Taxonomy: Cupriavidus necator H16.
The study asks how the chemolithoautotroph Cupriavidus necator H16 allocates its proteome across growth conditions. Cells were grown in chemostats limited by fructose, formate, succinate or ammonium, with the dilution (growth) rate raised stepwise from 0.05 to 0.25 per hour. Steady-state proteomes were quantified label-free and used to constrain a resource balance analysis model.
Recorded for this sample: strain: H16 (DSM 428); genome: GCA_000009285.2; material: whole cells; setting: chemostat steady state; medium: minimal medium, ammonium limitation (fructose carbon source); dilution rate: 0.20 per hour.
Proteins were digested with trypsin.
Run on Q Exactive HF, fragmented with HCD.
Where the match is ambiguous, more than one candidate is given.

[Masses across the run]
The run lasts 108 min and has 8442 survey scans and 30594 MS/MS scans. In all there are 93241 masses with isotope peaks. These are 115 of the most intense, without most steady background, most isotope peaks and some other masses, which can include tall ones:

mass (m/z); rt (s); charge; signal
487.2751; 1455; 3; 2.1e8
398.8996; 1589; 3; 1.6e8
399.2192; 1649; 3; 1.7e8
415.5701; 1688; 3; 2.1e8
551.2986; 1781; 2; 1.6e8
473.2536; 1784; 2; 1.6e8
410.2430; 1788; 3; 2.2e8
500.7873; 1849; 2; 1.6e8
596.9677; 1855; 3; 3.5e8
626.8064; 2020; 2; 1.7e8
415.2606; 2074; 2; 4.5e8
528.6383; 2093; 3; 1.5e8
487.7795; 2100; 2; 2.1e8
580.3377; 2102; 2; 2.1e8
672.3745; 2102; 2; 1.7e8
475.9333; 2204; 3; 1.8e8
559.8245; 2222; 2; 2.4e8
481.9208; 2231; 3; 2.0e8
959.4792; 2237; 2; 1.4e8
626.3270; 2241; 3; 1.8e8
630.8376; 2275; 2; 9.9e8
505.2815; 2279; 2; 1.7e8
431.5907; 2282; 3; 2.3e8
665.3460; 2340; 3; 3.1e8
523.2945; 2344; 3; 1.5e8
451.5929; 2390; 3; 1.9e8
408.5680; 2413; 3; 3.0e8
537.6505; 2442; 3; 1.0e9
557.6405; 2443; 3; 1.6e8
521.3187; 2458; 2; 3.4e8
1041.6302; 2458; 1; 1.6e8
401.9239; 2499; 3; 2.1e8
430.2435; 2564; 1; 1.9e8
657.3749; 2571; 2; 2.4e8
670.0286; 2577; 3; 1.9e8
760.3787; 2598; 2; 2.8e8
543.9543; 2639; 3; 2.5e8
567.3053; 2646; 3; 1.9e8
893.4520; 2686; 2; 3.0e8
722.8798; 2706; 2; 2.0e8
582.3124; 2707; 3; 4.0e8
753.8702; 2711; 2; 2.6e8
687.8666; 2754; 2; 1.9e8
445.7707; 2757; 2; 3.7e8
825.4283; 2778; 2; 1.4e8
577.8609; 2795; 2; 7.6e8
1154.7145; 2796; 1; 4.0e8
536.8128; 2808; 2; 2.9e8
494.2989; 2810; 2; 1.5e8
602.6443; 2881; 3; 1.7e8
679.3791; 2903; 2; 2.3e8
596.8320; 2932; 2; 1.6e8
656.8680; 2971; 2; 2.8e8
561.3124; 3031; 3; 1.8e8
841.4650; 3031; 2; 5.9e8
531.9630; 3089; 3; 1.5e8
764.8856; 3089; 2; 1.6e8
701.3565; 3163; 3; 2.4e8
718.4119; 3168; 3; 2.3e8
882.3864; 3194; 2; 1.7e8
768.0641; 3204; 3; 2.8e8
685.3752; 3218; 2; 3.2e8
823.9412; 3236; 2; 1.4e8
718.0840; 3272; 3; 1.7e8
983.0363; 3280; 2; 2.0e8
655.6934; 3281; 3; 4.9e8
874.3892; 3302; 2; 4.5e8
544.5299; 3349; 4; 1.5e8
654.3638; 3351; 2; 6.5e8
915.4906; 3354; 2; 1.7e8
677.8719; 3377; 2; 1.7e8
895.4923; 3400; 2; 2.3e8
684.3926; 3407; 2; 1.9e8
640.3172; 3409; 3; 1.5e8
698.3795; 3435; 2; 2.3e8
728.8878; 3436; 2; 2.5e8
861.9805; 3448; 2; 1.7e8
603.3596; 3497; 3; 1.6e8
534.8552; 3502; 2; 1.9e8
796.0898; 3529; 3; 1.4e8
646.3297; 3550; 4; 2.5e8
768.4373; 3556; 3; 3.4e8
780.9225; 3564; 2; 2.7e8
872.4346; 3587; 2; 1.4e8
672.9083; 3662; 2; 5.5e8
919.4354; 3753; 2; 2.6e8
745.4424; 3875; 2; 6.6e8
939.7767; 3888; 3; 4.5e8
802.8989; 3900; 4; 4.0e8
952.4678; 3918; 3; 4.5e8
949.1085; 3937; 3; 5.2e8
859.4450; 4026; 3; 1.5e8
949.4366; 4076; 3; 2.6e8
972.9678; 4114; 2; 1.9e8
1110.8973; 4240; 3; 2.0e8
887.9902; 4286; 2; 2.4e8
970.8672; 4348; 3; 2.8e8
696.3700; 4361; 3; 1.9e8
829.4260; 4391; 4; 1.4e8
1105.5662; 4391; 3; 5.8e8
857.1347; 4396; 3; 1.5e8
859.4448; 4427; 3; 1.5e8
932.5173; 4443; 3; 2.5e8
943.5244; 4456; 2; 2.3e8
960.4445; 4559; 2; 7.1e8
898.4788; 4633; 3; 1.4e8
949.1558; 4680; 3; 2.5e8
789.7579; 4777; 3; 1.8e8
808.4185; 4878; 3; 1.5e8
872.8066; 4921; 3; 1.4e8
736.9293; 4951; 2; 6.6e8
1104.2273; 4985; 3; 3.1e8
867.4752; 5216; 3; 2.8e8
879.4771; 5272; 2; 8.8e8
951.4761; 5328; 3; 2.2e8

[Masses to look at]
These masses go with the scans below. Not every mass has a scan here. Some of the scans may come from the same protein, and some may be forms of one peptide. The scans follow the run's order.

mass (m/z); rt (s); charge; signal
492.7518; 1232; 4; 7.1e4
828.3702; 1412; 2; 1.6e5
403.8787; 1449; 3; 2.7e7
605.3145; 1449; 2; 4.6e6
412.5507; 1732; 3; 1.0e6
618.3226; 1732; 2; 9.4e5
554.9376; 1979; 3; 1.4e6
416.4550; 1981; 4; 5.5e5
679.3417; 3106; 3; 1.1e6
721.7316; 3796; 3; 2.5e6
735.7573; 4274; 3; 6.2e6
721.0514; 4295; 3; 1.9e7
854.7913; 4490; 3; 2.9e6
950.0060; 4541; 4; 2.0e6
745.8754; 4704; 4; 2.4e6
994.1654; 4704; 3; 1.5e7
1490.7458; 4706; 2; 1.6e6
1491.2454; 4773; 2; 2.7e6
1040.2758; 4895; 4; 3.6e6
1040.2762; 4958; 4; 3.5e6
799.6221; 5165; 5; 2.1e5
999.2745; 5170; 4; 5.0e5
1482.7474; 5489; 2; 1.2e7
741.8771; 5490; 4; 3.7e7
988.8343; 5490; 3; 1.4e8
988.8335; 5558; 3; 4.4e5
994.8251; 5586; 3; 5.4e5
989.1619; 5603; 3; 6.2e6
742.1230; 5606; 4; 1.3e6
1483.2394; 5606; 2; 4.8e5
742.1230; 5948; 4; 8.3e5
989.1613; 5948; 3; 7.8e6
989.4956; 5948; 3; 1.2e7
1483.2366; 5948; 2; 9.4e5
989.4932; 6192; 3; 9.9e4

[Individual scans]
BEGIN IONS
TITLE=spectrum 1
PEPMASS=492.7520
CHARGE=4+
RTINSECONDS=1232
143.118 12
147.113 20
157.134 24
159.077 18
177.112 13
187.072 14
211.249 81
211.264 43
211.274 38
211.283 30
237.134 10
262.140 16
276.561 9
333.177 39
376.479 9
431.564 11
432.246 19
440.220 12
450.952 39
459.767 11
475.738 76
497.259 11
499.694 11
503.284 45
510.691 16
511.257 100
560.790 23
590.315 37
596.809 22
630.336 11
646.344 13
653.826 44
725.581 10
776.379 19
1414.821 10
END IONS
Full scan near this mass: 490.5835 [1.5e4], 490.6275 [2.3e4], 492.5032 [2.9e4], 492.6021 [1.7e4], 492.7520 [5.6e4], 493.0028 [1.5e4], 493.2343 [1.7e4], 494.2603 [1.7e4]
Assigned peaks: 511.257 b11²⁺, 475.738 b10²⁺, 503.284 y5, 653.826 b14²⁺, 333.177 y3, 590.315 y6, 560.790 b12²⁺, 147.113 y1, 432.246 y4, 776.379 y8, 159.077 int(AS), 262.140 y2, 187.072 int(AD), 440.220 b9²⁺
Potential peptides: {"KPAESGHTAAAVADASAVADK as its M+1 isotope": "firm, 99%"}
Protein: Predicted transcription regulator, contains HTH domain (MarR family) (H16_A1510, Q0KBH9)

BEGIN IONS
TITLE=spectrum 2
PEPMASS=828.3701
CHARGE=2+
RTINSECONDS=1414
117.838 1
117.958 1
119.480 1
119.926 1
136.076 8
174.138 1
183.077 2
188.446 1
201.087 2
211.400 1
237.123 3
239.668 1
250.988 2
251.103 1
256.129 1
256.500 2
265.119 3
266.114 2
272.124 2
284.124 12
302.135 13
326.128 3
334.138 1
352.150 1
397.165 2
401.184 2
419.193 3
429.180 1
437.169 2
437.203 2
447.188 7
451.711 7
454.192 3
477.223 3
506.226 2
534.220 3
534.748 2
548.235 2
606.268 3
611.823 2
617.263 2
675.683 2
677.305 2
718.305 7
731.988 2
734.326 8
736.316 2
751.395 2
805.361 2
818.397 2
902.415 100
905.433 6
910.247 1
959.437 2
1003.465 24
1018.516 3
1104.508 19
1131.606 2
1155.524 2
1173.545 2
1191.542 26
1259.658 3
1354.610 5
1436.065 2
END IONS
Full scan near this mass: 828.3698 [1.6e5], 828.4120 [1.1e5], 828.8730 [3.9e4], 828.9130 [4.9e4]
Assigned peaks: 902.415 y9, 1191.542 y12, 1003.465 y10, 1104.508 y11, 302.135 b3, 284.124 b3-H2O, 136.076 imm. Y, 734.326 y7, 451.711 y9²⁺, 447.188 b4-H2O, 1354.610 y13, 606.268 y5, 265.119 int(TY), 534.220 b5-H2O, 237.123 int(TY-CO), 477.223 y4, 736.316 b7-H2O, 805.361 y8, 201.087 b2, 677.305 y6, 272.124 int(AEA), 183.077 b2-H2O, 352.150 int(TYS), 251.103 int(YS), 334.138 int(TYS-H2O)
Potential peptides: {"EATYSTTPAGAEAC(cam)AR": "firm, 99%"}
Protein: Predicted transcription regulator, contains HTH domain (MarR family) (H16_A1510, Q0KBH9)

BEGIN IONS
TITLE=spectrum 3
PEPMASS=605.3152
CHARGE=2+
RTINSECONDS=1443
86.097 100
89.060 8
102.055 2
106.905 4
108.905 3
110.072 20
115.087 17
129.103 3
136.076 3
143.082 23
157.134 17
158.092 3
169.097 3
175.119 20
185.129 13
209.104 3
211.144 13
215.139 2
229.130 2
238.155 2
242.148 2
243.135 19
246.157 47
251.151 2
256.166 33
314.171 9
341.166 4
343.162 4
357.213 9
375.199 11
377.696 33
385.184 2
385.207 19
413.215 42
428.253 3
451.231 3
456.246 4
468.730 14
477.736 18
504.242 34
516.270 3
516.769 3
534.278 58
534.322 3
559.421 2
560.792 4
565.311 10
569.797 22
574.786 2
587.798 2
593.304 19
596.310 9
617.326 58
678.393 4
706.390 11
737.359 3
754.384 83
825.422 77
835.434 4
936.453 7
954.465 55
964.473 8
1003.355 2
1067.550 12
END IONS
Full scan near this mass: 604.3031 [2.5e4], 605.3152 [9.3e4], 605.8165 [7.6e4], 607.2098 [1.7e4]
Assigned peaks: 86.097 imm. L/I, 754.384 y6, 825.422 y7, 617.326 y5, 534.278 y9²⁺, 954.465 y8, 246.157 y2, 413.215 y7²⁺, 504.242 y4, 256.166 b3, 377.696 y6²⁺, 143.082 b2, 569.797 y10²⁺, 110.072 imm. H, 175.119 y1, 243.135 int(LE), 593.304 b6, 385.207 b4, 477.736 y8²⁺, 157.134 int(AL-CO), 115.087 a2, 468.730 y8-H2O²⁺, 185.129 int(AL), 1067.550 y9, 375.199 y3, 706.390 b7, 565.311 a6, 357.213 a4, 596.310 precursor-H2O²⁺, 314.171 int(ALE), 964.473 b9, 936.453 y8-H2O, 835.434 b8, 456.246 b5, 560.792 y10-H2O²⁺, 678.393 a7, 158.092 y1-NH3, 451.231 int(LEAH), 209.104 int(AH), 737.359 y6-NH3, 428.253 a5, 215.139 int(LE-CO), 251.151 int(HL), 238.155 b3-H2O, 229.130 y2-NH3, 102.055 imm. E
Potential peptides: {"AALEAHLEEAR": "firm, 99%"}
Protein: H-NS histone family protein (PHG180, Q7WXF4)

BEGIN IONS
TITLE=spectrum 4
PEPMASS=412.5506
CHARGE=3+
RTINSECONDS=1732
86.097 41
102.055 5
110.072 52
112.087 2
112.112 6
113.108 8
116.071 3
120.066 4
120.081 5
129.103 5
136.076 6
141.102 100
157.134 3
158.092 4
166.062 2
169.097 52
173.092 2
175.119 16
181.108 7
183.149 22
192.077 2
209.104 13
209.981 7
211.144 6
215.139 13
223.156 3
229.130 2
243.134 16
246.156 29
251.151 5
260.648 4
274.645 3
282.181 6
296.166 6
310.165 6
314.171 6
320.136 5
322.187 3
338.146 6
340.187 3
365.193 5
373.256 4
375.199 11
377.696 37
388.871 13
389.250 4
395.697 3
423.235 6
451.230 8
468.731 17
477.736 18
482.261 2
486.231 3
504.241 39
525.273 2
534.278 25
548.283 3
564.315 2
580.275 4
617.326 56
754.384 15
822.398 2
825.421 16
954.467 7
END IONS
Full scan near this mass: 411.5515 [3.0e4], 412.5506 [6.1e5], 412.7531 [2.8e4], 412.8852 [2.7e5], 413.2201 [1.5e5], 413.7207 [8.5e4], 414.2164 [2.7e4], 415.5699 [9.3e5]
Compared with scan 3, this peptide measures about 26.01 Da heavier. Recurring here: that scan's y4, y5, y6, y6²⁺, y7, y8, y8²⁺ and y9²⁺. Moved by the same mass: scan 3's b2 to 169.097, b3 to 282.181, b5 to 482.261.
Assigned peaks: 141.102 a2, 617.326 y5, 110.072 imm. H, 169.097 b2, 86.097 imm. L/I, 504.241 y4, 377.696 y6²⁺, 246.156 y2, 534.278 y9²⁺, 477.736 y8²⁺, 468.731 y8-H2O²⁺, 825.421 y7, 243.134 int(LE), 175.119 y1, 754.384 y6, 209.104 int(AH), 215.139 int(LE-CO), 375.199 y3, 451.230 int(LEAH), 181.108 int(AH-CO), 954.467 y8, 338.146 int(EAH), 282.181 b3, 314.171 int(ALE), 310.165 b6²⁺, 102.055 imm. E, 320.136 int(EAH-H2O), 251.151 int(HL), 158.092 y1-NH3, 486.231 y4-H2O, 223.156 int(HL-CO), 322.187 int(AHL), 229.130 y2-NH3, 112.087 imm. R-NH3, 525.273 y9-H2O²⁺, 482.261 b5
Potential peptides: {"(+26)-AALEAHLEEAR": "good, 85%"}
Protein: H-NS histone family protein (PHG180, Q7WXF4)

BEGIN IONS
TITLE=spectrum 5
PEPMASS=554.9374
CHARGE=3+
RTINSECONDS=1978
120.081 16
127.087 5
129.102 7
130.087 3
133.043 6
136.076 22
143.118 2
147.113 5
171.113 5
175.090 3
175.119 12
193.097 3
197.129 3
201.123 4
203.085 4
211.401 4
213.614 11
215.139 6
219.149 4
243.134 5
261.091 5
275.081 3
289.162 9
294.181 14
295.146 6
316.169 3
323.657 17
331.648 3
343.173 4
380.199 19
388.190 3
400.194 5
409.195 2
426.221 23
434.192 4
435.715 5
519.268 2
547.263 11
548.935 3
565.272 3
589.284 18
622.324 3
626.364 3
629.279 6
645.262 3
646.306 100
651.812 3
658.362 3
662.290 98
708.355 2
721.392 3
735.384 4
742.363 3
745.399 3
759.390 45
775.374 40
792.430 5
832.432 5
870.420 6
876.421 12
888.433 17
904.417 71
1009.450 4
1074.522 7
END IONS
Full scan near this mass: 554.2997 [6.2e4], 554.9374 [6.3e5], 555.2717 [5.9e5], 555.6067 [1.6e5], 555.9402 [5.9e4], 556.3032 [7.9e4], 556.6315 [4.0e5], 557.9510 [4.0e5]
Assigned peaks: 646.306 y5, 662.290 b6, 904.417 b8, 759.390 y6, 775.374 b7, 426.221 y3, 136.076 imm. Y, 380.199 y6²⁺, 589.284 y4, 323.657 y5²⁺, 888.433 y7, 120.081 imm. F, 876.421 a8, 175.119 y1, 213.614 y3²⁺, 547.263 b5, 289.162 y2, 1074.522 b10, 629.279 y5-NH3, 215.139 int(LE-CO), 870.420 y7-H2O, 295.146 y4²⁺, 243.134 int(LE), 400.194 b4, 435.715 y7-H2O²⁺, 171.113 int(IG), 343.173 b3, 645.262 b6-NH3, 651.812 y11-H2O²⁺, 331.648 b6²⁺, 548.935 precursor-H2O³⁺, 388.190 b7²⁺, 742.363 y6-NH3, 519.268 a5, 143.118 int(IG-CO), 409.195 y3-NH3
Potential peptides: {"RGEGFDLEIGYHNR": "firm, 99%"}
Protein: 2-hydroxyacid dehydrogenase (H16_B2561, Q0JY31)

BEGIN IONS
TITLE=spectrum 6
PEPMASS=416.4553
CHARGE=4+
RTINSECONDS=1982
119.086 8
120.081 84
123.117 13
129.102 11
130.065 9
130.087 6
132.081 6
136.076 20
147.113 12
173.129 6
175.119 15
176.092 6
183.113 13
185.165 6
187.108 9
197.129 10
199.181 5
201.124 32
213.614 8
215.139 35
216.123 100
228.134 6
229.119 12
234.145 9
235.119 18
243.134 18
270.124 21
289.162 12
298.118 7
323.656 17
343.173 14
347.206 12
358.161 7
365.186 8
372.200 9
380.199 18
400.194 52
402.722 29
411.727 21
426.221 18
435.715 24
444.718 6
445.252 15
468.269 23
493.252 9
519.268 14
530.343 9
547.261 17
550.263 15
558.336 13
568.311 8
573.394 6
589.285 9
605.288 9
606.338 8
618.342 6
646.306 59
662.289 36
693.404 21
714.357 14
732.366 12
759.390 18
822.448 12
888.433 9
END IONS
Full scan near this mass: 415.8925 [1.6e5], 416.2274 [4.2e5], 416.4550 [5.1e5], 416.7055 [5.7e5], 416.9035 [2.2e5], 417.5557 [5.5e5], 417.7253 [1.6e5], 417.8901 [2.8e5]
Same neutral mass as scan 5, in a different charge state and at about the same time. Recurring here: scan 5's y3, y3²⁺, y4, y5, y5²⁺, y6, y6²⁺ and y7.
Assigned peaks: 120.081 imm. F, 646.306 y5, 400.194 b4, 662.289 b6, 215.139 int(LE-CO), 201.124 int(DL-CO), 435.715 y7-H2O²⁺, 136.076 imm. Y, 759.390 y6, 243.134 int(LE), 380.199 y6²⁺, 426.221 y3, 323.656 y5²⁺, 547.261 b5, 175.119 y1, 550.263 y9-NH3²⁺, 519.268 a5, 343.173 b3, 229.119 int(DL), 289.162 y2, 888.433 y7, 589.285 y4, 372.200 a4, 213.614 y3²⁺, 358.161 int(DLE), 444.718 y7²⁺
Potential peptides: {"RGEGFDLEIGYHNR": "firm, 99%"}
Protein: 2-hydroxyacid dehydrogenase (H16_B2561, Q0JY31)

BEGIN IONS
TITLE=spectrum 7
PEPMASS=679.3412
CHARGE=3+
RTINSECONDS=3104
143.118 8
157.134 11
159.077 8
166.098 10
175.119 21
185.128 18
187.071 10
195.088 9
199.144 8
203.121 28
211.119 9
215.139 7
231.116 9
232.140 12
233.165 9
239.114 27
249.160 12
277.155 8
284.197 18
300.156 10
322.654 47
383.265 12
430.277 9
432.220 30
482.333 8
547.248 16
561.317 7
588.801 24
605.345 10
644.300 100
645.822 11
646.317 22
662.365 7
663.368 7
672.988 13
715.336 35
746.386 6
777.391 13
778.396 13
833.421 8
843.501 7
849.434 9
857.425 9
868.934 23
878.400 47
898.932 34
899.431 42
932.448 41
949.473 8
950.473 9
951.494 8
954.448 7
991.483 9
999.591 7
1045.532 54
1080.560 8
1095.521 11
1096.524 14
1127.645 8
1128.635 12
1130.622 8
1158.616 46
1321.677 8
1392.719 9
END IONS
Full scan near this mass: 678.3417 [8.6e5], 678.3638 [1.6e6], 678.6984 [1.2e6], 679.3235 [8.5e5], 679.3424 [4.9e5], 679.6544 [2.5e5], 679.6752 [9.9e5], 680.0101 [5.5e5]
Assigned peaks: 644.300 y6, 1045.532 b9, 878.400 y8, 322.654 y6²⁺, 1158.616 b10, 932.448 b8, 715.336 y7, 432.220 y4, 868.934 y15²⁺, 175.119 y1, 185.128 int(AI), 547.248 y5, 232.140 y2, 249.160 int(LY-CO), 157.134 int(AI-CO), 187.071 b2, 300.156 b3, 991.483 y9, 1392.719 b12, 159.077 a2, 1321.677 b11, 277.155 int(LY), 833.421 y14²⁺, 1130.622 a10
Potential peptides: {"DAIAERFEILYAPDAEGR": "firm, 99%"}
Protein: 2-hydroxyacid dehydrogenase (H16_B2561, Q0JY31)

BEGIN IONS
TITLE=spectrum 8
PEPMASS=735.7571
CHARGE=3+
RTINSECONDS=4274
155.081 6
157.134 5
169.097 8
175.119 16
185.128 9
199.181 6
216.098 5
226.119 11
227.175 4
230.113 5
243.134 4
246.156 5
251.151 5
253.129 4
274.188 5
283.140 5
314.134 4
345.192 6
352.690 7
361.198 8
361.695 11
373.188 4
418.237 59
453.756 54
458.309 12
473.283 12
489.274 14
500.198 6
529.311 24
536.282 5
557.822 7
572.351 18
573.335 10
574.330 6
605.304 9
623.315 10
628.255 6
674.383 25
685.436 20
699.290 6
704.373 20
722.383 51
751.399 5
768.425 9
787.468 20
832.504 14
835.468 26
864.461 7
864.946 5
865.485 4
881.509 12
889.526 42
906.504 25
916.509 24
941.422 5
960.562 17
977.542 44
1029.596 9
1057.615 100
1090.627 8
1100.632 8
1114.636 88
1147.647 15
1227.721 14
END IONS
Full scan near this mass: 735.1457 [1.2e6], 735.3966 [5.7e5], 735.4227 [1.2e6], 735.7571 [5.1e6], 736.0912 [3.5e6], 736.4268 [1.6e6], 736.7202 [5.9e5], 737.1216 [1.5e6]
Assigned peaks: 1057.615 y10, 1114.636 y11, 418.237 b8²⁺, 453.756 b9²⁺, 722.383 b7, 977.542 b10, 889.526 y8, 835.468 b8, 906.504 b9, 529.311 y10²⁺, 685.436 y6, 704.373 b7-H2O, 572.351 y5, 960.562 y9, 175.119 y1, 1147.647 b12, 832.504 y7, 489.274 b10²⁺, 1227.721 y12, 473.283 y4, 226.119 int(GPA), 361.695 b7²⁺, 623.315 b6, 185.128 int(LA), 605.304 b6-H2O, 1090.627 b11, 169.097 int(PA), 352.690 b7-H2O²⁺, 557.822 y11²⁺, 574.330 b12²⁺, 155.081 int(GP), 157.134 int(LA-CO), 246.156 y2, 251.151 b2, 283.140 int(GPAG), 536.282 b5, 373.188 int(PAGF)
Potential peptides: {"HLVDASVLAALGPAGFLVNIAR as its M+1 isotope": "firm, 99%"}
Protein: 2-hydroxyacid dehydrogenase (H16_B2561, Q0JY31)

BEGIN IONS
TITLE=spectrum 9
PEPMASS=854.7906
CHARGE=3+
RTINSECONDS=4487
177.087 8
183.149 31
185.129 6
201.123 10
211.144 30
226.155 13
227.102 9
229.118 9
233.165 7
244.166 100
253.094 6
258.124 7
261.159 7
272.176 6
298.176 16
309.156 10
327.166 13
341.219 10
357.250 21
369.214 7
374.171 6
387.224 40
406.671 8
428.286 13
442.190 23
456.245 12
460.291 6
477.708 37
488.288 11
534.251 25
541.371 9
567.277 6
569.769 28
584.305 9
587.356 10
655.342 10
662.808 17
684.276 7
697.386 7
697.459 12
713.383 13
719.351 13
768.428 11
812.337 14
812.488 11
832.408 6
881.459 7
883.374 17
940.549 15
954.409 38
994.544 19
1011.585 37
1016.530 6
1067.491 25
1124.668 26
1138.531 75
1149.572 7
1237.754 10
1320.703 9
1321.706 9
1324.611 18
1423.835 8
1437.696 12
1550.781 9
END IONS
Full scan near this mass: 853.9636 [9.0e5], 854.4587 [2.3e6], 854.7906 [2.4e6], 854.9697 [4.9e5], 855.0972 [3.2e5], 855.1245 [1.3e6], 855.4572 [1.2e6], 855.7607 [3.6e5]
Assigned peaks: 244.166 y2, 1138.531 b12, 954.409 b10, 1011.585 y10, 477.708 b10²⁺, 183.149 int(IP-CO), 211.144 int(IP), 569.769 b12²⁺, 1124.668 y11, 1067.491 b11, 534.251 b11²⁺, 442.190 b9²⁺, 357.250 y3, 1324.611 b13, 883.374 b9, 662.808 b13²⁺, 940.549 y9, 812.337 b8, 719.351 b14²⁺, 226.155 y2-H2O, 428.286 y4, 1437.696 b14, 697.459 y7, 812.488 y8, 341.219 int(GVIA), 1237.754 y12, 541.371 y5, 1550.781 b15, 406.671 b8²⁺, 1423.835 y13, 258.124 int(AW), 684.276 b7, 185.129 int(AL), 253.094 b2
Potential peptides: {"DHGMTAAQAALAWLLAQDGVIAIPK as its M+1 isotope": "firm, 99%"}
Protein: Aldehyde reductase, related to diketogulonate reductase (H16_A3186, Q0K6W0)

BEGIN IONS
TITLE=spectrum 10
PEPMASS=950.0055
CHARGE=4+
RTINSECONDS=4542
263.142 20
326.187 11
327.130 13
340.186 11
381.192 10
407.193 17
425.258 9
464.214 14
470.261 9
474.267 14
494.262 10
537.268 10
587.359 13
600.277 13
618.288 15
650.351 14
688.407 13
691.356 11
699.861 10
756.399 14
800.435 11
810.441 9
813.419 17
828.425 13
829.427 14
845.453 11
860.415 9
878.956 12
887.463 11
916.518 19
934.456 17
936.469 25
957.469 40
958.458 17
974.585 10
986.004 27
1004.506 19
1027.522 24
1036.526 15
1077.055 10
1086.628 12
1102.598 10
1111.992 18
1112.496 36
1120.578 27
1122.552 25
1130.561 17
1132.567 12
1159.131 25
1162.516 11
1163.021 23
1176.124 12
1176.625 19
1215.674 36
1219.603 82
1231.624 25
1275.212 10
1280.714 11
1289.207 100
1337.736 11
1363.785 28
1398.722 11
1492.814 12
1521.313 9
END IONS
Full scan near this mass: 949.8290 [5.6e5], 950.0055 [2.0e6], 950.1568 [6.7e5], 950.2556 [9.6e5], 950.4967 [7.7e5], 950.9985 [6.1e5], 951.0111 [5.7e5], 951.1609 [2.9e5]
Assigned peaks: 1289.207 b24²⁺, 1219.603 y12, 1215.674 b23²⁺, 1122.552 y11, 1159.131 b22²⁺, 263.142 y2, 813.419 y8, 407.193 int(PPPD), 756.399 y7, 464.214 int(PPPDG), 327.130 int(DGPG), 340.186 int(PLE), 1337.736 b25²⁺, 494.262 int(PGPLE), 470.261 b4, 810.441 b16²⁺
Potential peptides: {"LLENLGALSHTLSAAQLAELDRIFPPPDGPGPLEML as its M+1 isotope": "good, 90%"}
Protein: Aldehyde reductase, related to diketogulonate reductase (H16_A3186, Q0K6W0)

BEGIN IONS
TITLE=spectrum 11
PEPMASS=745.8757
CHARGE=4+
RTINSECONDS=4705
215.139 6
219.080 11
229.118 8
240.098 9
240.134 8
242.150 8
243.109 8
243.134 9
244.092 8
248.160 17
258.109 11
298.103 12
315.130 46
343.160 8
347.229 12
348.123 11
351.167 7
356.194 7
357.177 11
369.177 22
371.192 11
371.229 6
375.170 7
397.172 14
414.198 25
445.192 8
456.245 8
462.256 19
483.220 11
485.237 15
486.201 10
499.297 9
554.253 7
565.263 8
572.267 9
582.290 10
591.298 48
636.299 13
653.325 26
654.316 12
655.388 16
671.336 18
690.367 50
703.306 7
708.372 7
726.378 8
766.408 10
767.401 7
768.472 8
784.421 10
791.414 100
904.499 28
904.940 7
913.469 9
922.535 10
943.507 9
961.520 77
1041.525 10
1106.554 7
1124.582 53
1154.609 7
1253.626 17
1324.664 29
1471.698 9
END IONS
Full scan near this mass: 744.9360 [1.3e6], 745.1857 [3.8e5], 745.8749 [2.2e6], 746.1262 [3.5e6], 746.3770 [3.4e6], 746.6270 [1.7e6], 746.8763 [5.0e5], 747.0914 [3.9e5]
Assigned peaks: 791.414 y7, 961.520 y9, 1124.582 y10, 690.367 y6, 591.298 y5, 315.130 b3, 1324.664 y12, 904.499 y8, 653.325 b7-H2O, 414.198 b4, 462.256 y4, 671.336 b7, 1253.626 y11, 248.160 y2, 485.237 b5, 397.172 b4-NH3, 298.103 b3-NH3, 654.316 b7-NH3, 347.229 y3, 371.192 int(IEQ), 348.123 int(M(ox)AE), 219.080 int(M(ox)A), 258.109 int(EQ), 1041.525 b10, 766.408 b8-H2O, 784.421 b8, 572.267 b6, 243.134 int(IE), 1471.698 y13, 240.098 int(EQ-H2O), 913.469 b9, 943.507 y9-H2O, 445.192 int(TVED), 343.160 int(NEV), 242.150 int(QI), 243.109 int(QN), 244.092 int(NE), 229.118 int(EV), 904.940 y16-H2O²⁺, 375.170 int(NLM(ox)), 554.253 b6-H2O, 1154.609 b11, 356.194 int(IQN), 215.139 int(LT), 371.229 int(ASVI)
Potential peptides: {"ANEVASVIEQIQNLM(ox)AEYGLTVEDVTK": "firm, 99%"}
Protein: H-NS histone family protein (PHG180, Q7WXF4)

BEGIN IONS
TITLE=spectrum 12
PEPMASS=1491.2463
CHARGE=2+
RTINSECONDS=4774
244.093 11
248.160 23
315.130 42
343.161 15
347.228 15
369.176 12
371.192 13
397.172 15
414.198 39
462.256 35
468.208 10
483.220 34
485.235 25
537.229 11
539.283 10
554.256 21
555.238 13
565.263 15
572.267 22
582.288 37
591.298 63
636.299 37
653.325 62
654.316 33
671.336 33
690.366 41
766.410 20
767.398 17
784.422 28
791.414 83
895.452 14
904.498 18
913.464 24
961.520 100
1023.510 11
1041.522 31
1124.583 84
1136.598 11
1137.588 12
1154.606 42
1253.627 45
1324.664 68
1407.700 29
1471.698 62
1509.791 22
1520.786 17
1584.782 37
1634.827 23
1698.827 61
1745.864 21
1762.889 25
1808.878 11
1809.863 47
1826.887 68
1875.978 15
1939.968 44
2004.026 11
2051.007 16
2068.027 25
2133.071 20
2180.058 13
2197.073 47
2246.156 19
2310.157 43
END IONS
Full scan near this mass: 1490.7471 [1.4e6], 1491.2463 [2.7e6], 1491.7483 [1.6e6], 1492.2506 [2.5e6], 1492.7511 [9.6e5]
Assigned peaks: 961.520 y9, 1124.583 y10, 791.414 y7, 1324.664 y12, 1826.887 y16, 591.298 y5, 1471.698 y13, 653.325 b7-H2O, 1698.827 y15, 1809.863 y16-NH3, 2197.073 y19, 1253.627 y11, 1939.968 y17, 2310.157 y20, 1154.606 b11, 315.130 b3, 690.366 y6, 414.198 b4, 1584.782 y14, 462.256 y4, 671.336 b7, 654.316 b7-NH3, 1041.522 b10, 1407.700 y13-CH4SO, 784.422 b8, 2068.027 y18, 1762.889 y16-CH4SO, 485.235 b5, 913.464 b9, 248.160 y2, 1634.827 y15-CH4SO, 1509.791 b14, 572.267 b6, 554.256 b6-H2O, 2133.071 y19-CH4SO, 766.410 b8-H2O, 2246.156 y20-CH4SO, 904.498 y8, 767.398 b8-NH3, 1520.786 y14-CH4SO, 2051.007 y18-NH3, 343.161 int(NEV), 347.228 y3, 397.172 b4-NH3, 1875.978 y17-CH4SO, 895.452 b9-H2O, 2180.058 y19-NH3, 371.192 int(IEQ), 555.238 b6-NH3, 1137.588 b11-NH3, 1023.510 b10-H2O, 1136.598 b11-H2O, 244.093 int(NE), 2004.026 y18-CH4SO, 1808.878 y16-H2O, 468.208 b5-NH3
Potential peptides: {"ANEVASVIEQIQNLM(ox)AEYGLTVEDVTK as its M+1 isotope": "firm, 99%"}
Protein: H-NS histone family protein (PHG180, Q7WXF4)

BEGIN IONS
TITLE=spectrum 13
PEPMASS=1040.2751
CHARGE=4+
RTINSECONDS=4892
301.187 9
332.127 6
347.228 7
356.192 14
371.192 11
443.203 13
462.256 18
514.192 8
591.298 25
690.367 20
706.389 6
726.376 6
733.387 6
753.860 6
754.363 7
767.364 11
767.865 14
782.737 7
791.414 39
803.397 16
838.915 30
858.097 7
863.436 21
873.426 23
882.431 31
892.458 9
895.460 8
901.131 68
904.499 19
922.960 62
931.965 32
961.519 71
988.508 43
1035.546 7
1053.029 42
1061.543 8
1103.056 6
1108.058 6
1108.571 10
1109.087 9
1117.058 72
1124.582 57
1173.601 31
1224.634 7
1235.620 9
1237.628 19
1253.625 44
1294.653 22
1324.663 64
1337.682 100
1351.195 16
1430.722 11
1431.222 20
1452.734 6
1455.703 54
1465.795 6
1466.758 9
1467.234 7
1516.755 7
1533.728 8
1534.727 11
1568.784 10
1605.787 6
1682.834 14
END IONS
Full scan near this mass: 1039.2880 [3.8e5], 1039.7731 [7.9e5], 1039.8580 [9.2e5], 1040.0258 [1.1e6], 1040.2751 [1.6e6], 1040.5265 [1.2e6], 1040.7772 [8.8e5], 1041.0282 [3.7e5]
Assigned peaks: 1117.058 b21²⁺, 961.519 y9, 901.131 b25³⁺, 1324.663 y12, 922.960 b18-H2O²⁺, 1124.582 y10, 1455.703 y13, 1253.625 y11, 988.508 b19²⁺, 1053.029 b20²⁺, 791.414 y7, 931.965 b18²⁺, 1173.601 b22²⁺, 882.431 b17²⁺, 838.915 b16²⁺, 591.298 y5, 873.426 b17-H2O²⁺, 1294.653 b24²⁺, 863.436 b24³⁺, 690.367 y6, 904.499 y8, 1237.628 b23²⁺, 462.256 y4, 803.397 b15²⁺, 1351.195 b25²⁺, 1682.834 y15, 356.192 int(IQN), 371.192 int(IEQ), 1568.784 y14, 1235.620 y11-H2O, 754.363 b14²⁺+i, 347.228 y3, 782.737 b22³⁺, 1516.755 b28²⁺, 753.860 b14²⁺, 706.389 b7, 1605.787 b15, 332.127 int(MAE), 1108.058 b21-H2O²⁺
Potential peptides: {"AALEAHLEEARAN(deam)EVASVIEQIQNLMAEYGLTVEDVTK as its M+2 isotope": "good, 90%"}
Protein: H-NS histone family protein (PHG180, Q7WXF4)

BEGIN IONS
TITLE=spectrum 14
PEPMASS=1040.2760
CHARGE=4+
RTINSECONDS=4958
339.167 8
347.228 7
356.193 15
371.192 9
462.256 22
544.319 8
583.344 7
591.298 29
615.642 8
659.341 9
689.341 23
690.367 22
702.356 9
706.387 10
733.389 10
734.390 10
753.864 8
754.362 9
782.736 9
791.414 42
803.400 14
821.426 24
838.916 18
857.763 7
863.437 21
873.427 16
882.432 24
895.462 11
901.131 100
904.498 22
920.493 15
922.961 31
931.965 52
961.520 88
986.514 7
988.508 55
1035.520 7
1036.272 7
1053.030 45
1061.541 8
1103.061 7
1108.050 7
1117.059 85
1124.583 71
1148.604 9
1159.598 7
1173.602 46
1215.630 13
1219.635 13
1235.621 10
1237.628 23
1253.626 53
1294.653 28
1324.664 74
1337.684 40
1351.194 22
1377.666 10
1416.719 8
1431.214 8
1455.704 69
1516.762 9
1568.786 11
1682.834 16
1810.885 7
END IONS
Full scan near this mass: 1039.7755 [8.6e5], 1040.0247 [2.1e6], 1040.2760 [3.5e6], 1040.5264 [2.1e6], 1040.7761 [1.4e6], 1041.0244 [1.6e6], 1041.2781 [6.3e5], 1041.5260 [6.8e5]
Assigned peaks: 901.131 b25³⁺, 961.520 y9, 1117.059 b21²⁺, 1324.664 y12, 1124.583 y10, 1455.704 y13, 988.508 b19²⁺, 1253.626 y11, 931.965 b18²⁺, 1173.602 b22²⁺, 1053.030 b20²⁺, 791.414 y7, 922.961 b18-H2O²⁺, 591.298 y5, 1294.653 b24²⁺, 882.432 b17²⁺, 689.341 b13²⁺, 1237.628 b23²⁺, 462.256 y4, 1351.194 b25²⁺, 690.367 y6, 904.498 y8, 863.437 b24³⁺, 838.916 b16²⁺, 873.427 b17-H2O²⁺, 1682.834 y15, 356.193 int(IQN), 803.400 b15²⁺, 1568.786 y14, 1235.621 y11-H2O, 1377.666 b13, 706.387 b7, 702.356 b20³⁺, 1516.762 b28²⁺, 659.341 b19³⁺, 371.192 int(IEQ), 782.736 b22³⁺, 754.362 b14²⁺+i, 753.864 b14²⁺, 1416.719 b26²⁺, 1810.885 y16, 1035.520 b10, 1108.050 b21-H2O²⁺, 347.228 y3
Potential peptides: {"AALEAHLEEARAN(deam)EVASVIEQIQNLMAEYGLTVEDVTK as its M+2 isotope": "good, 90%"}
Protein: H-NS histone family protein (PHG180, Q7WXF4)

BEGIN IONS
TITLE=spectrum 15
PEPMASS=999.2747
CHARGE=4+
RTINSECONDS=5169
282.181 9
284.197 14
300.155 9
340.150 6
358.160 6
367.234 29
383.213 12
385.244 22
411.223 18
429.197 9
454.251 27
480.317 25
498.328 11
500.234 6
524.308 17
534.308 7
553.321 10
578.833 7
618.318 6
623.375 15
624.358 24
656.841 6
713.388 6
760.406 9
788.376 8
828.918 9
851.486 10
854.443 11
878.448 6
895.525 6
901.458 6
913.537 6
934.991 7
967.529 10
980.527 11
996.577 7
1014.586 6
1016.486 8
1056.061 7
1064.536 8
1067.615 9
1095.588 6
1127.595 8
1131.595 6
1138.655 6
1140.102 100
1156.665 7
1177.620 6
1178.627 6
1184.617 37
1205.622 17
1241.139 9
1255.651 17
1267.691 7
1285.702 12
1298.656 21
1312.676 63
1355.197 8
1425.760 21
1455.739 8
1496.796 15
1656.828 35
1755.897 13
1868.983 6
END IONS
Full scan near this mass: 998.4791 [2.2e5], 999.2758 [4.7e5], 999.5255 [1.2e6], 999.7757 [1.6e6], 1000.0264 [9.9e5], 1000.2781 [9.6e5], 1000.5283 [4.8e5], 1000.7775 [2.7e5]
Assigned peaks: 1140.102 y22²⁺, 1312.676 y13, 1184.617 y11, 1656.828 y16, 367.234 b4-H2O, 454.251 y4, 480.317 b5-H2O, 624.358 y6, 385.244 b4, 1425.760 y14, 1298.656 y25²⁺, 411.223 int(PALE), 1255.651 y12, 524.308 int(PALEL), 1205.622 y23²⁺, 1496.796 y15, 623.375 int(PALELV), 284.197 b3, 1755.897 y17, 1285.702 b14, 383.213 y3, 980.527 y9, 498.328 b5, 851.486 y8, 553.321 y5, 828.918 y16²⁺, 429.197 int(AEID), 1067.615 b12-H2O, 282.181 int(PAL), 1241.139 y24²⁺, 300.155 int(IDA), 760.406 y22³⁺, 1355.197 y26²⁺, 1127.595 y10, 996.577 b11-H2O, 1156.665 b13, 1267.691 b14-H2O, 1056.061 y20²⁺, 934.991 y18²⁺, 358.160 int(EID), 1131.595 y22-NH3²⁺, 1868.983 y18, 913.537 b10, 656.841 y13²⁺, 878.448 y17²⁺, 1138.655 b13-H2O, 895.525 b10-H2O, 340.150 int(EID-H2O), 1014.586 b11, 713.388 y14²⁺
Potential peptides: {"AVLTIGSTGLTAAEIDAMPALELVC(cam)ALGAGFENIAVAHAR": "firm, 99%"}
Protein: 2-hydroxyacid dehydrogenase (H16_B2561, Q0JY31)

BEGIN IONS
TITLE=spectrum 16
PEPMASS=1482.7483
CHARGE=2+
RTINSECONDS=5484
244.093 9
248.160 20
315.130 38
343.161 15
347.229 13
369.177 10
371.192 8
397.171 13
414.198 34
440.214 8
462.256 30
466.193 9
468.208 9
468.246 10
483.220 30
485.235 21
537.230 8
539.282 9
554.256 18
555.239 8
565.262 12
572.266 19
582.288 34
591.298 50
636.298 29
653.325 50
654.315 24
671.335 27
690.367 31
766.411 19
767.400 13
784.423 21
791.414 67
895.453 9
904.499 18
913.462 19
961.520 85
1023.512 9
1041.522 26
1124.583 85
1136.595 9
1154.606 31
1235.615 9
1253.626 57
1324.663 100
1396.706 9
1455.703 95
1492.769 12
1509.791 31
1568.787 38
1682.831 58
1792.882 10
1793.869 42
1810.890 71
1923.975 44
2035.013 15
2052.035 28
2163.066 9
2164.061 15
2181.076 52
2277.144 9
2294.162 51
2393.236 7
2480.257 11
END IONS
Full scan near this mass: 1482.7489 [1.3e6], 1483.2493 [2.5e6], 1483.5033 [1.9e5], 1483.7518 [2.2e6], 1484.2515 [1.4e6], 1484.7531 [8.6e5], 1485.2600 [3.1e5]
Relative to scan 11, the neutral mass is about 15.99 Da lighter. Shared peaks include that scan's y5, y6, y7, y8, y9, y10, y11 and y12. Moved by the same mass: that scan's y13 to 1455.703.
Assigned peaks: 1324.663 y12, 1455.703 y13, 961.520 y9, 1124.583 y10, 1810.890 y16, 791.414 y7, 1682.831 y15, 1253.626 y11, 2181.076 y19, 2294.162 y20, 591.298 y5, 653.325 b7-H2O, 1923.975 y17, 1793.869 y16-NH3, 315.130 b3, 1568.787 y14, 414.198 b4, 1509.791 b14, 690.367 y6, 1154.606 b11, 462.256 y4, 2052.035 y18, 671.335 b7, 1041.522 b10, 654.315 b7-NH3, 485.235 b5, 784.423 b8, 248.160 y2, 572.266 b6, 913.462 b9, 766.411 b8-H2O, 904.499 y8, 554.256 b6-H2O, 2035.013 y18-NH3, 2164.061 y19-NH3, 343.161 int(NEV), 767.400 b8-NH3, 347.229 y3, 397.171 b4-NH3, 1492.769 b14-NH3, 2480.257 y22, 1792.882 y16-H2O, 468.208 b5-NH3, 1235.615 y11-H2O, 1023.512 b10-H2O, 244.093 int(NE), 1136.595 b11-H2O, 2277.144 y20-NH3, 1396.706 b13, 2163.066 y19-H2O, 895.453 b9-H2O, 555.239 b6-NH3, 371.192 int(IEQ), 2393.236 y21
Potential peptides: {"ANEVASVIEQIQNLMAEYGLTVEDVTK": "firm, 99%"}
Protein: H-NS histone family protein (PHG180, Q7WXF4)

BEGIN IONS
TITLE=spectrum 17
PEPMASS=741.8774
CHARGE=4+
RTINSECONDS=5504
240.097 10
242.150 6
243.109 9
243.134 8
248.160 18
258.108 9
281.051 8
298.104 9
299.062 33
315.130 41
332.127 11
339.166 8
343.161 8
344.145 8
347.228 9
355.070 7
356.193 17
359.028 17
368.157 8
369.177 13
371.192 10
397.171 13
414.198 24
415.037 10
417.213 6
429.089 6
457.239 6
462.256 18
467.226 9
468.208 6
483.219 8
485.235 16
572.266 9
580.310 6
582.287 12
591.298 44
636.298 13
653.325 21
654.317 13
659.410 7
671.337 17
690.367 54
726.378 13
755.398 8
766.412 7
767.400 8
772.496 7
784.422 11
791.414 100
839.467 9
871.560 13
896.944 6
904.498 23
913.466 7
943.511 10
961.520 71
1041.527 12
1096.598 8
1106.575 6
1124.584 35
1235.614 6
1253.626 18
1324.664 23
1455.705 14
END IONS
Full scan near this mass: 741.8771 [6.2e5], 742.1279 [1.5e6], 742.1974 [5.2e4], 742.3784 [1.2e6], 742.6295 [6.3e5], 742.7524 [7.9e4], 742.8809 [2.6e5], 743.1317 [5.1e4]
The same neutral mass as scan 16, in a different charge state and at about the same time. Shared peaks include that scan's y6, y7, y8, y9, y10, y11, y12 and y13.
Assigned peaks: 791.414 y7, 961.520 y9, 690.367 y6, 591.298 y5, 315.130 b3, 1124.584 y10, 414.198 b4, 904.498 y8, 1324.664 y12, 653.325 b7-H2O, 462.256 y4, 248.160 y2, 1253.626 y11, 356.193 int(IQN), 671.337 b7, 485.235 b5, 1455.705 y13, 397.171 b4-NH3, 1041.527 b10, 332.127 int(MAE), 784.422 b8, 240.097 int(EQ-H2O), 371.192 int(IEQ), 943.511 y9-H2O, 298.104 b3-NH3, 572.266 b6, 467.226 b5-H2O, 347.228 y3, 243.109 int(QN), 258.108 int(EQ), 243.134 int(IE), 344.145 int(VED), 343.161 int(NEV), 767.400 b8-NH3, 913.466 b9, 766.412 b8-H2O, 1106.575 y10-H2O, 1235.614 y11-H2O, 242.150 int(QI), 457.239 a5, 896.944 y16-H2O²⁺, 468.208 b5-NH3
Potential peptides: {"ANEVASVIEQIQNLMAEYGLTVEDVTK": "firm, 99%"}
Protein: H-NS histone family protein (PHG180, Q7WXF4)

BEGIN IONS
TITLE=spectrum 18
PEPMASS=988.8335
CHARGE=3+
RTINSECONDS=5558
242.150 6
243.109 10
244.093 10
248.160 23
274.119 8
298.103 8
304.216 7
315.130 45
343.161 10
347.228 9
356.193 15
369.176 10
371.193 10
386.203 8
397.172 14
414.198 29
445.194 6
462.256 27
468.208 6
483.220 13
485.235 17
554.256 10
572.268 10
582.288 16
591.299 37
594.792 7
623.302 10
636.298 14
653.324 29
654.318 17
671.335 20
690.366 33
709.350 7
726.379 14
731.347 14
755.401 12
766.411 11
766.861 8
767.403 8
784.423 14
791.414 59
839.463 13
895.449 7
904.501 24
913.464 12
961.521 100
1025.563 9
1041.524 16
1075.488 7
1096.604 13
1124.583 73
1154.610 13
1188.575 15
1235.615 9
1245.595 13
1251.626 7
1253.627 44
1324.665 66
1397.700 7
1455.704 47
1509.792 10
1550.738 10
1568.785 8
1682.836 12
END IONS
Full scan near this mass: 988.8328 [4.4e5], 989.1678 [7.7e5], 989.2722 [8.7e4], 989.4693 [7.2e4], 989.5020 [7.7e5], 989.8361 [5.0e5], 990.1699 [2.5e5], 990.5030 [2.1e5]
The same neutral mass as scan 17, at another charge. The peaks in common include that scan's y6, y7, y8, y9, y10, y11, y12 and y13.
Assigned peaks: 961.521 y9, 1124.583 y10, 1324.665 y12, 791.414 y7, 1455.704 y13, 315.130 b3, 1253.627 y11, 591.299 y5, 690.366 y6, 414.198 b4, 653.324 b7-H2O, 462.256 y4, 904.501 y8, 248.160 y2, 671.335 b7, 485.235 b5, 1041.524 b10, 356.193 int(IQN), 784.423 b8, 397.172 b4-NH3, 1154.610 b11, 913.464 b9, 1682.836 y15, 766.411 b8-H2O, 244.093 int(NE), 1509.792 b14, 371.193 int(IEQ), 554.256 b6-H2O, 243.109 int(QN), 572.268 b6, 343.161 int(NEV), 347.228 y3, 1235.615 y11-H2O, 1568.785 y14, 386.203 a4, 298.103 b3-NH3, 895.449 b9-H2O, 242.150 int(QI), 468.208 b5-NH3, 445.194 int(TVED)
Potential peptides: {"ANEVASVIEQIQNLMAEYGLTVEDVTK": "firm, 99%"}
Protein: H-NS histone family protein (PHG180, Q7WXF4)

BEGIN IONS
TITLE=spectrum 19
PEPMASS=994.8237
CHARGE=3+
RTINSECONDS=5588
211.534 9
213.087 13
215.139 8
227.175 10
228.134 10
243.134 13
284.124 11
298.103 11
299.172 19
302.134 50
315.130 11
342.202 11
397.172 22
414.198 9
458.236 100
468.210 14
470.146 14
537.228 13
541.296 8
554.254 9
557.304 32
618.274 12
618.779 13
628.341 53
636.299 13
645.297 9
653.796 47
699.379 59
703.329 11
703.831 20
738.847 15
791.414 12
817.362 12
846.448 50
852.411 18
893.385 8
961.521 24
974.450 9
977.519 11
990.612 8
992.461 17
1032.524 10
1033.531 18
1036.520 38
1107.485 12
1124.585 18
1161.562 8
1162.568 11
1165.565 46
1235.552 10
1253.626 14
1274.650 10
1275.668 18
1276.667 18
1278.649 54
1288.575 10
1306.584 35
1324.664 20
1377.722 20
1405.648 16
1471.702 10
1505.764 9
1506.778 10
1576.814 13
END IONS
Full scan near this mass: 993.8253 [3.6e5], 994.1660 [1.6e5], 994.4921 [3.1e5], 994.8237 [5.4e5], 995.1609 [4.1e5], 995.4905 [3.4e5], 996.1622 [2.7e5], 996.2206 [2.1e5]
Assigned peaks: 961.521 y9, 397.172 b4-NH3, 1324.664 y12, 1124.585 y10, 468.210 b5-NH3, 1253.626 y11, 791.414 y7, 315.130 b3, 298.103 b3-NH3, 1471.702 y13, 414.198 b4, 554.254 b6-H2O
Potential peptides: {"ANEVASVIEQIQ(deam)N(deam)LM(ox)AEYGLTVEDVTK": "tentative, 40%", "ANEVASVIEQ(deam)IQN(deam)LM(ox)AEYGLTVEDVTK": "speculative, 35%"}
Protein: H-NS histone family protein (PHG180, Q7WXF4), if the peptide is right

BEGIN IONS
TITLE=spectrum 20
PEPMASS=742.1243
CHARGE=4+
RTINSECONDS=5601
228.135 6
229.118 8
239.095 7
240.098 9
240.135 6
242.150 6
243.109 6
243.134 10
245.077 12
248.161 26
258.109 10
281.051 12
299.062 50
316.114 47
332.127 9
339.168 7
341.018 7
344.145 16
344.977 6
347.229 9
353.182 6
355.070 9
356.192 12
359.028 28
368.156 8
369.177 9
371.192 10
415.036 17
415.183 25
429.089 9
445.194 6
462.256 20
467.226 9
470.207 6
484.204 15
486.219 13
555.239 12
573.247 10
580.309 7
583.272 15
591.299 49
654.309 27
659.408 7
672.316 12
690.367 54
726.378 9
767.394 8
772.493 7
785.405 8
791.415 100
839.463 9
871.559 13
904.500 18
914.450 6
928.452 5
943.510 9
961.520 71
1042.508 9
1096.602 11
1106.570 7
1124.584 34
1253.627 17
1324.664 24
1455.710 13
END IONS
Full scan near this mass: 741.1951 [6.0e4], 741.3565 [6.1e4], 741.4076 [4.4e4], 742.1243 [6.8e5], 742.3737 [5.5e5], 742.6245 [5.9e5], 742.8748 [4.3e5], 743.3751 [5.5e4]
Relative to scan 16, this peptide measures about 0.99 Da heavier. Recurring here: scan 16's y6, y7, y8, y9, y10, y11, y12 and y13. Moved by the same mass: scan 16's b3 to 316.114, b4 to 415.183, b5 to 486.219, b6 to 573.247, b7 to 672.316.
Assigned peaks: 791.415 y7, 961.520 y9, 690.367 y6, 591.299 y5, 316.114 b3, 1124.584 y10, 654.309 b7-H2O, 248.161 y2, 415.183 b4, 1324.664 y12, 462.256 y4, 904.500 y8, 1253.627 y11, 344.145 int(N(deam)EV), 486.219 b5, 1455.710 y13, 356.192 int(IQN), 245.077 int(N(deam)E), 672.316 b7, 555.239 b6-H2O, 258.109 int(EQ), 371.192 int(IEQ), 243.134 int(IE), 573.247 b6, 943.510 y9-H2O, 332.127 int(MAE), 347.229 y3, 240.098 int(EQ-H2O), 1042.508 b10, 785.405 b8, 229.118 int(EV), 767.394 b8-H2O, 1106.570 y10-H2O, 243.109 int(QN), 242.150 int(QI), 914.450 b9, 445.194 int(TVED), 353.182 int(IEQ-H2O), 228.135 int(NL)
Potential peptides: {"AN(deam)EVASVIEQIQNLMAEYGLTVEDVTK": "good, 95%"}
Protein: H-NS histone family protein (PHG180, Q7WXF4)

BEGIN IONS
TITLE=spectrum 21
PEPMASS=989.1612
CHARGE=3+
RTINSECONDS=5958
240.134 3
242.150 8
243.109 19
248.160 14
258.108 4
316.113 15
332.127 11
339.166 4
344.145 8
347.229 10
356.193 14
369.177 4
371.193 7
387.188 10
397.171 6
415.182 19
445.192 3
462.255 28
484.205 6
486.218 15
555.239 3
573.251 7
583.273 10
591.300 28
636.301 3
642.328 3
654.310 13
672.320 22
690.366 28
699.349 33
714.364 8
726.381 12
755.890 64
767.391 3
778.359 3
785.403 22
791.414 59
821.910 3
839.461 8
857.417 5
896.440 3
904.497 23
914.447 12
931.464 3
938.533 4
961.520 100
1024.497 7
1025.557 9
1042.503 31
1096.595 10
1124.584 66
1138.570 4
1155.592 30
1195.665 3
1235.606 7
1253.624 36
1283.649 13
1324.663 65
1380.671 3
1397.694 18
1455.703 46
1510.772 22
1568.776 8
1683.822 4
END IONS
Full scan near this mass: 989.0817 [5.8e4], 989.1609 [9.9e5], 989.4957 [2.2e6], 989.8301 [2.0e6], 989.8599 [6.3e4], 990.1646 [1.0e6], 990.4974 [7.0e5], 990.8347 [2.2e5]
Same neutral mass as scan 20, at another charge, but 6 min later. Shared peaks include scan 20's y6, y7, y8, y9, y10, y11, y12 and y13.
Assigned peaks: 961.520 y9, 1124.584 y10, 1324.663 y12, 791.414 y7, 1455.703 y13, 1253.624 y11, 1042.503 b10, 1155.592 b11, 591.300 y5, 690.366 y6, 462.255 y4, 904.497 y8, 672.320 b7, 1510.772 b14, 785.403 b8, 243.109 int(QN), 415.182 b4, 1397.694 b13, 316.113 b3, 486.218 b5, 356.193 int(IQN), 248.160 y2, 654.310 b7-H2O, 1283.649 b12, 914.447 b9, 332.127 int(MAE), 387.188 a4, 347.229 y3, 242.150 int(QI), 344.145 int(N(deam)EV), 1568.776 y14, 573.251 b6, 371.193 int(IEQ), 1024.497 b10-H2O, 1235.606 y11-H2O, 397.171 b4-H2O, 258.108 int(EQ), 1138.570 b11-NH3, 1380.671 b13-NH3, 555.239 b6-H2O, 896.440 b9-H2O, 445.192 int(TVED), 767.391 b8-H2O
Potential peptides: {"AN(deam)EVASVIEQIQNLMAEYGLTVEDVTK": "good, 95%"}
Protein: H-NS histone family protein (PHG180, Q7WXF4)

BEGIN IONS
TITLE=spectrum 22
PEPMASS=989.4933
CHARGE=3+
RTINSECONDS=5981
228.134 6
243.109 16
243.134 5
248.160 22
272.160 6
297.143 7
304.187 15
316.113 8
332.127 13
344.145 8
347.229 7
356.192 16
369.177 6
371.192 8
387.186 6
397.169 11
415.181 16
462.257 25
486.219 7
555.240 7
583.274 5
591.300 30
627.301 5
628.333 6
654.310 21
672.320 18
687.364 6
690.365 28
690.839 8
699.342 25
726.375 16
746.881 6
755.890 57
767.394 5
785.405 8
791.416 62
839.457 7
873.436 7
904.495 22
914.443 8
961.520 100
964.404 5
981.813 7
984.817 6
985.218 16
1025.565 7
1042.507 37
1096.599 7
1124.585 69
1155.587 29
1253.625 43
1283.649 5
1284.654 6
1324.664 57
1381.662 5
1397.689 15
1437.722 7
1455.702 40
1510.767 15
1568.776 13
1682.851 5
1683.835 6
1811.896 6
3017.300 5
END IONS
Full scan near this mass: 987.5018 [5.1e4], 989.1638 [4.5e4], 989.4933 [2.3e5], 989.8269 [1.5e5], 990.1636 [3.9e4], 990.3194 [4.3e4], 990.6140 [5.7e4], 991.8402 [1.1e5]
Assigned peaks: 961.520 y9, 1124.585 y10, 791.416 y7, 1324.664 y12, 1253.625 y11, 1455.702 y13, 1042.507 b10, 591.300 y5, 1155.587 b11, 690.365 y6, 462.257 y4, 904.495 y8, 248.160 y2, 654.310 b7-H2O, 672.320 b7, 356.192 int(IQN), 243.109 int(QN), 415.181 b4, 1397.689 b13, 1510.767 b14, 1568.776 y14, 332.127 int(MAE), 397.169 b4-H2O, 316.113 b3, 344.145 int(N(deam)EV), 785.405 b8, 371.192 int(IEQ), 914.443 b9, 347.229 y3, 555.240 b6-H2O, 486.219 b5, 387.186 a4, 228.134 int(NL), 1284.654 b12+i, 272.160 int(GLT), 1283.649 b12, 767.394 b8-H2O, 243.134 int(IE)
Potential peptides: {"AN(deam)EVASVIEQIQNLMAEYGLTVEDVTK as its M+1 isotope": "good, 90%"}
Protein: H-NS histone family protein (PHG180, Q7WXF4)

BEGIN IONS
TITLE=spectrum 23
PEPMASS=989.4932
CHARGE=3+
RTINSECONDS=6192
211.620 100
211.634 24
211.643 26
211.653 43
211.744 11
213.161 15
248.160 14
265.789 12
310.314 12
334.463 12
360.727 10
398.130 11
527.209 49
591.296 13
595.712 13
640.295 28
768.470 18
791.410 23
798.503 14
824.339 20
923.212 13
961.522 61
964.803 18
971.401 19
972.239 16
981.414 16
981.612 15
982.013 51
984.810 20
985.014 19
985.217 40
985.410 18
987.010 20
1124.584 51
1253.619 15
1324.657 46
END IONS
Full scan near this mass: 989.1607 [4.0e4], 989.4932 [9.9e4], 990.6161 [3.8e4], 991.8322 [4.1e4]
Assigned peaks: 961.522 y9, 1124.584 y10, 1324.657 y12, 791.410 y7, 1253.619 y11, 248.160 y2, 591.296 y5
Potential peptides: {"AN(deam)EVASVIEQIQN(deam)LMAEYGLTVEDVTK": "tentative, 40%", "AN(deam)EVASVIEQIQNLMAEYGLTVEDVTK as its M+1 isotope": "speculative, 30%", "ANEVASVIEQ(deam)IQNLMAEYGLTVEDVTK as its M+1 isotope": "speculative, 5%"}
Protein: H-NS histone family protein (PHG180, Q7WXF4), if the peptide is right

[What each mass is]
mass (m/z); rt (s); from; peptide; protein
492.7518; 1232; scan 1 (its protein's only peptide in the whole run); KPAESGHTAAAVADASAVADK as its M+1 isotope; Predicted transcription regulator, contains HTH domain (MarR family) (Q0KBH9) (rests on one peptide)
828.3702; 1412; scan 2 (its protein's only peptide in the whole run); EATYSTTPAGAEAC(cam)AR; Predicted transcription regulator, contains HTH domain (MarR family) (Q0KBH9) (rests on one peptide)
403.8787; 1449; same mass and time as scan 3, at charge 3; AALEAHLEEAR; PHG180
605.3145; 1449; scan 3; AALEAHLEEAR; PHG180
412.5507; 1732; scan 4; (+26)-AALEAHLEEAR; PHG180
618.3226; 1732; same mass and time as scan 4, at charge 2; (+26)-AALEAHLEEAR; PHG180
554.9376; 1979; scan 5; RGEGFDLEIGYHNR; 2-hydroxyacid dehydrogenase (Q0JY31)
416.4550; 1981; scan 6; RGEGFDLEIGYHNR; 2-hydroxyacid dehydrogenase (Q0JY31)
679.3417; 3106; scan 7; DAIAERFEILYAPDAEGR; 2-hydroxyacid dehydrogenase (Q0JY31)
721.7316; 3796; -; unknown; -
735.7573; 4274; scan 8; HLVDASVLAALGPAGFLVNIAR as its M+1 isotope; 2-hydroxyacid dehydrogenase (Q0JY31)
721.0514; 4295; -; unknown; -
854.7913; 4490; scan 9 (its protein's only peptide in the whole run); DHGMTAAQAALAWLLAQDGVIAIPK as its M+1 isotope; Aldehyde reductase, related to diketogulonate reductase (Q0K6W0) (rests on one peptide)
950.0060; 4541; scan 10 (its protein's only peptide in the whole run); LLENLGALSHTLSAAQLAELDRIFPPPDGPGPLEML as its M+1 isotope; Aldehyde reductase, related to diketogulonate reductase (Q0K6W0) (rests on one peptide)
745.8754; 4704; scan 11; ANEVASVIEQIQNLM(ox)AEYGLTVEDVTK; PHG180
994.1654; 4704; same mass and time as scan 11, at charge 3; ANEVASVIEQIQNLM(ox)AEYGLTVEDVTK; PHG180
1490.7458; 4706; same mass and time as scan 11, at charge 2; ANEVASVIEQIQNLM(ox)AEYGLTVEDVTK; PHG180
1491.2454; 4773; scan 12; ANEVASVIEQIQNLM(ox)AEYGLTVEDVTK as its M+1 isotope; PHG180
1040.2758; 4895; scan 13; AALEAHLEEARAN(deam)EVASVIEQIQNLMAEYGLTVEDVTK as its M+2 isotope; PHG180
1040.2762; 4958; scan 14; AALEAHLEEARAN(deam)EVASVIEQIQNLMAEYGLTVEDVTK as its M+2 isotope; PHG180
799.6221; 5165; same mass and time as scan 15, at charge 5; AVLTIGSTGLTAAEIDAMPALELVC(cam)ALGAGFENIAVAHAR; 2-hydroxyacid dehydrogenase (Q0JY31)
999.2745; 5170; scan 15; AVLTIGSTGLTAAEIDAMPALELVC(cam)ALGAGFENIAVAHAR; 2-hydroxyacid dehydrogenase (Q0JY31)
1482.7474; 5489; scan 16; ANEVASVIEQIQNLMAEYGLTVEDVTK; PHG180
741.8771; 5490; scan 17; ANEVASVIEQIQNLMAEYGLTVEDVTK; PHG180
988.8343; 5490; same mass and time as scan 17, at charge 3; ANEVASVIEQIQNLMAEYGLTVEDVTK; PHG180
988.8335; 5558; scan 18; ANEVASVIEQIQNLMAEYGLTVEDVTK; PHG180
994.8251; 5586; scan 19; ANEVASVIEQIQ(deam)N(deam)LM(ox)AEYGLTVEDVTK (only a guess); PHG180, if the peptide is right
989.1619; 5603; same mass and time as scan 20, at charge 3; AN(deam)EVASVIEQIQNLMAEYGLTVEDVTK; PHG180
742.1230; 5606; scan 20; AN(deam)EVASVIEQIQNLMAEYGLTVEDVTK; PHG180
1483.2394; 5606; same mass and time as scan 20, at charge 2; AN(deam)EVASVIEQIQNLMAEYGLTVEDVTK; PHG180
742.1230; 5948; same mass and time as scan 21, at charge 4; AN(deam)EVASVIEQIQNLMAEYGLTVEDVTK; PHG180
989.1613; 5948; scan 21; AN(deam)EVASVIEQIQNLMAEYGLTVEDVTK; PHG180
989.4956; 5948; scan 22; AN(deam)EVASVIEQIQNLMAEYGLTVEDVTK as its M+1 isotope; PHG180
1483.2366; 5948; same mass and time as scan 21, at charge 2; AN(deam)EVASVIEQIQNLMAEYGLTVEDVTK; PHG180
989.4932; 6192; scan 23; AN(deam)EVASVIEQIQN(deam)LMAEYGLTVEDVTK (only a guess); PHG180, if the peptide is right

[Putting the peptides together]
- Scans 1 and 2: 2 peptides of Predicted transcription regulator, contains HTH domain (MarR family) (H16_A1510, Q0KBH9). These scans cover residues 4-24 and 139-154 of its 201 residues.
- Scans 3, 4, 11, 12, 13, 14, 16, 17, 18, 20, 21 and 22: 3 peptides of H-NS histone family protein (PHG180, Q7WXF4). These scans cover residues 12-49 of its 103 residues. Scans 19 and 23 may belong here too.
- Scans 5, 6, 7, 8 and 15: 4 peptides of 2-hydroxyacid dehydrogenase (H16_B2561, Q0JY31). These scans cover residues 17-34, 47-86, 160-173 and 209-230 of its 311 residues.
- Scans 9 and 10: 2 peptides of Aldehyde reductase, related to diketogulonate reductase (H16_A3186, Q0K6W0). These scans cover residues 211-235 and 242-277 of its 277 residues.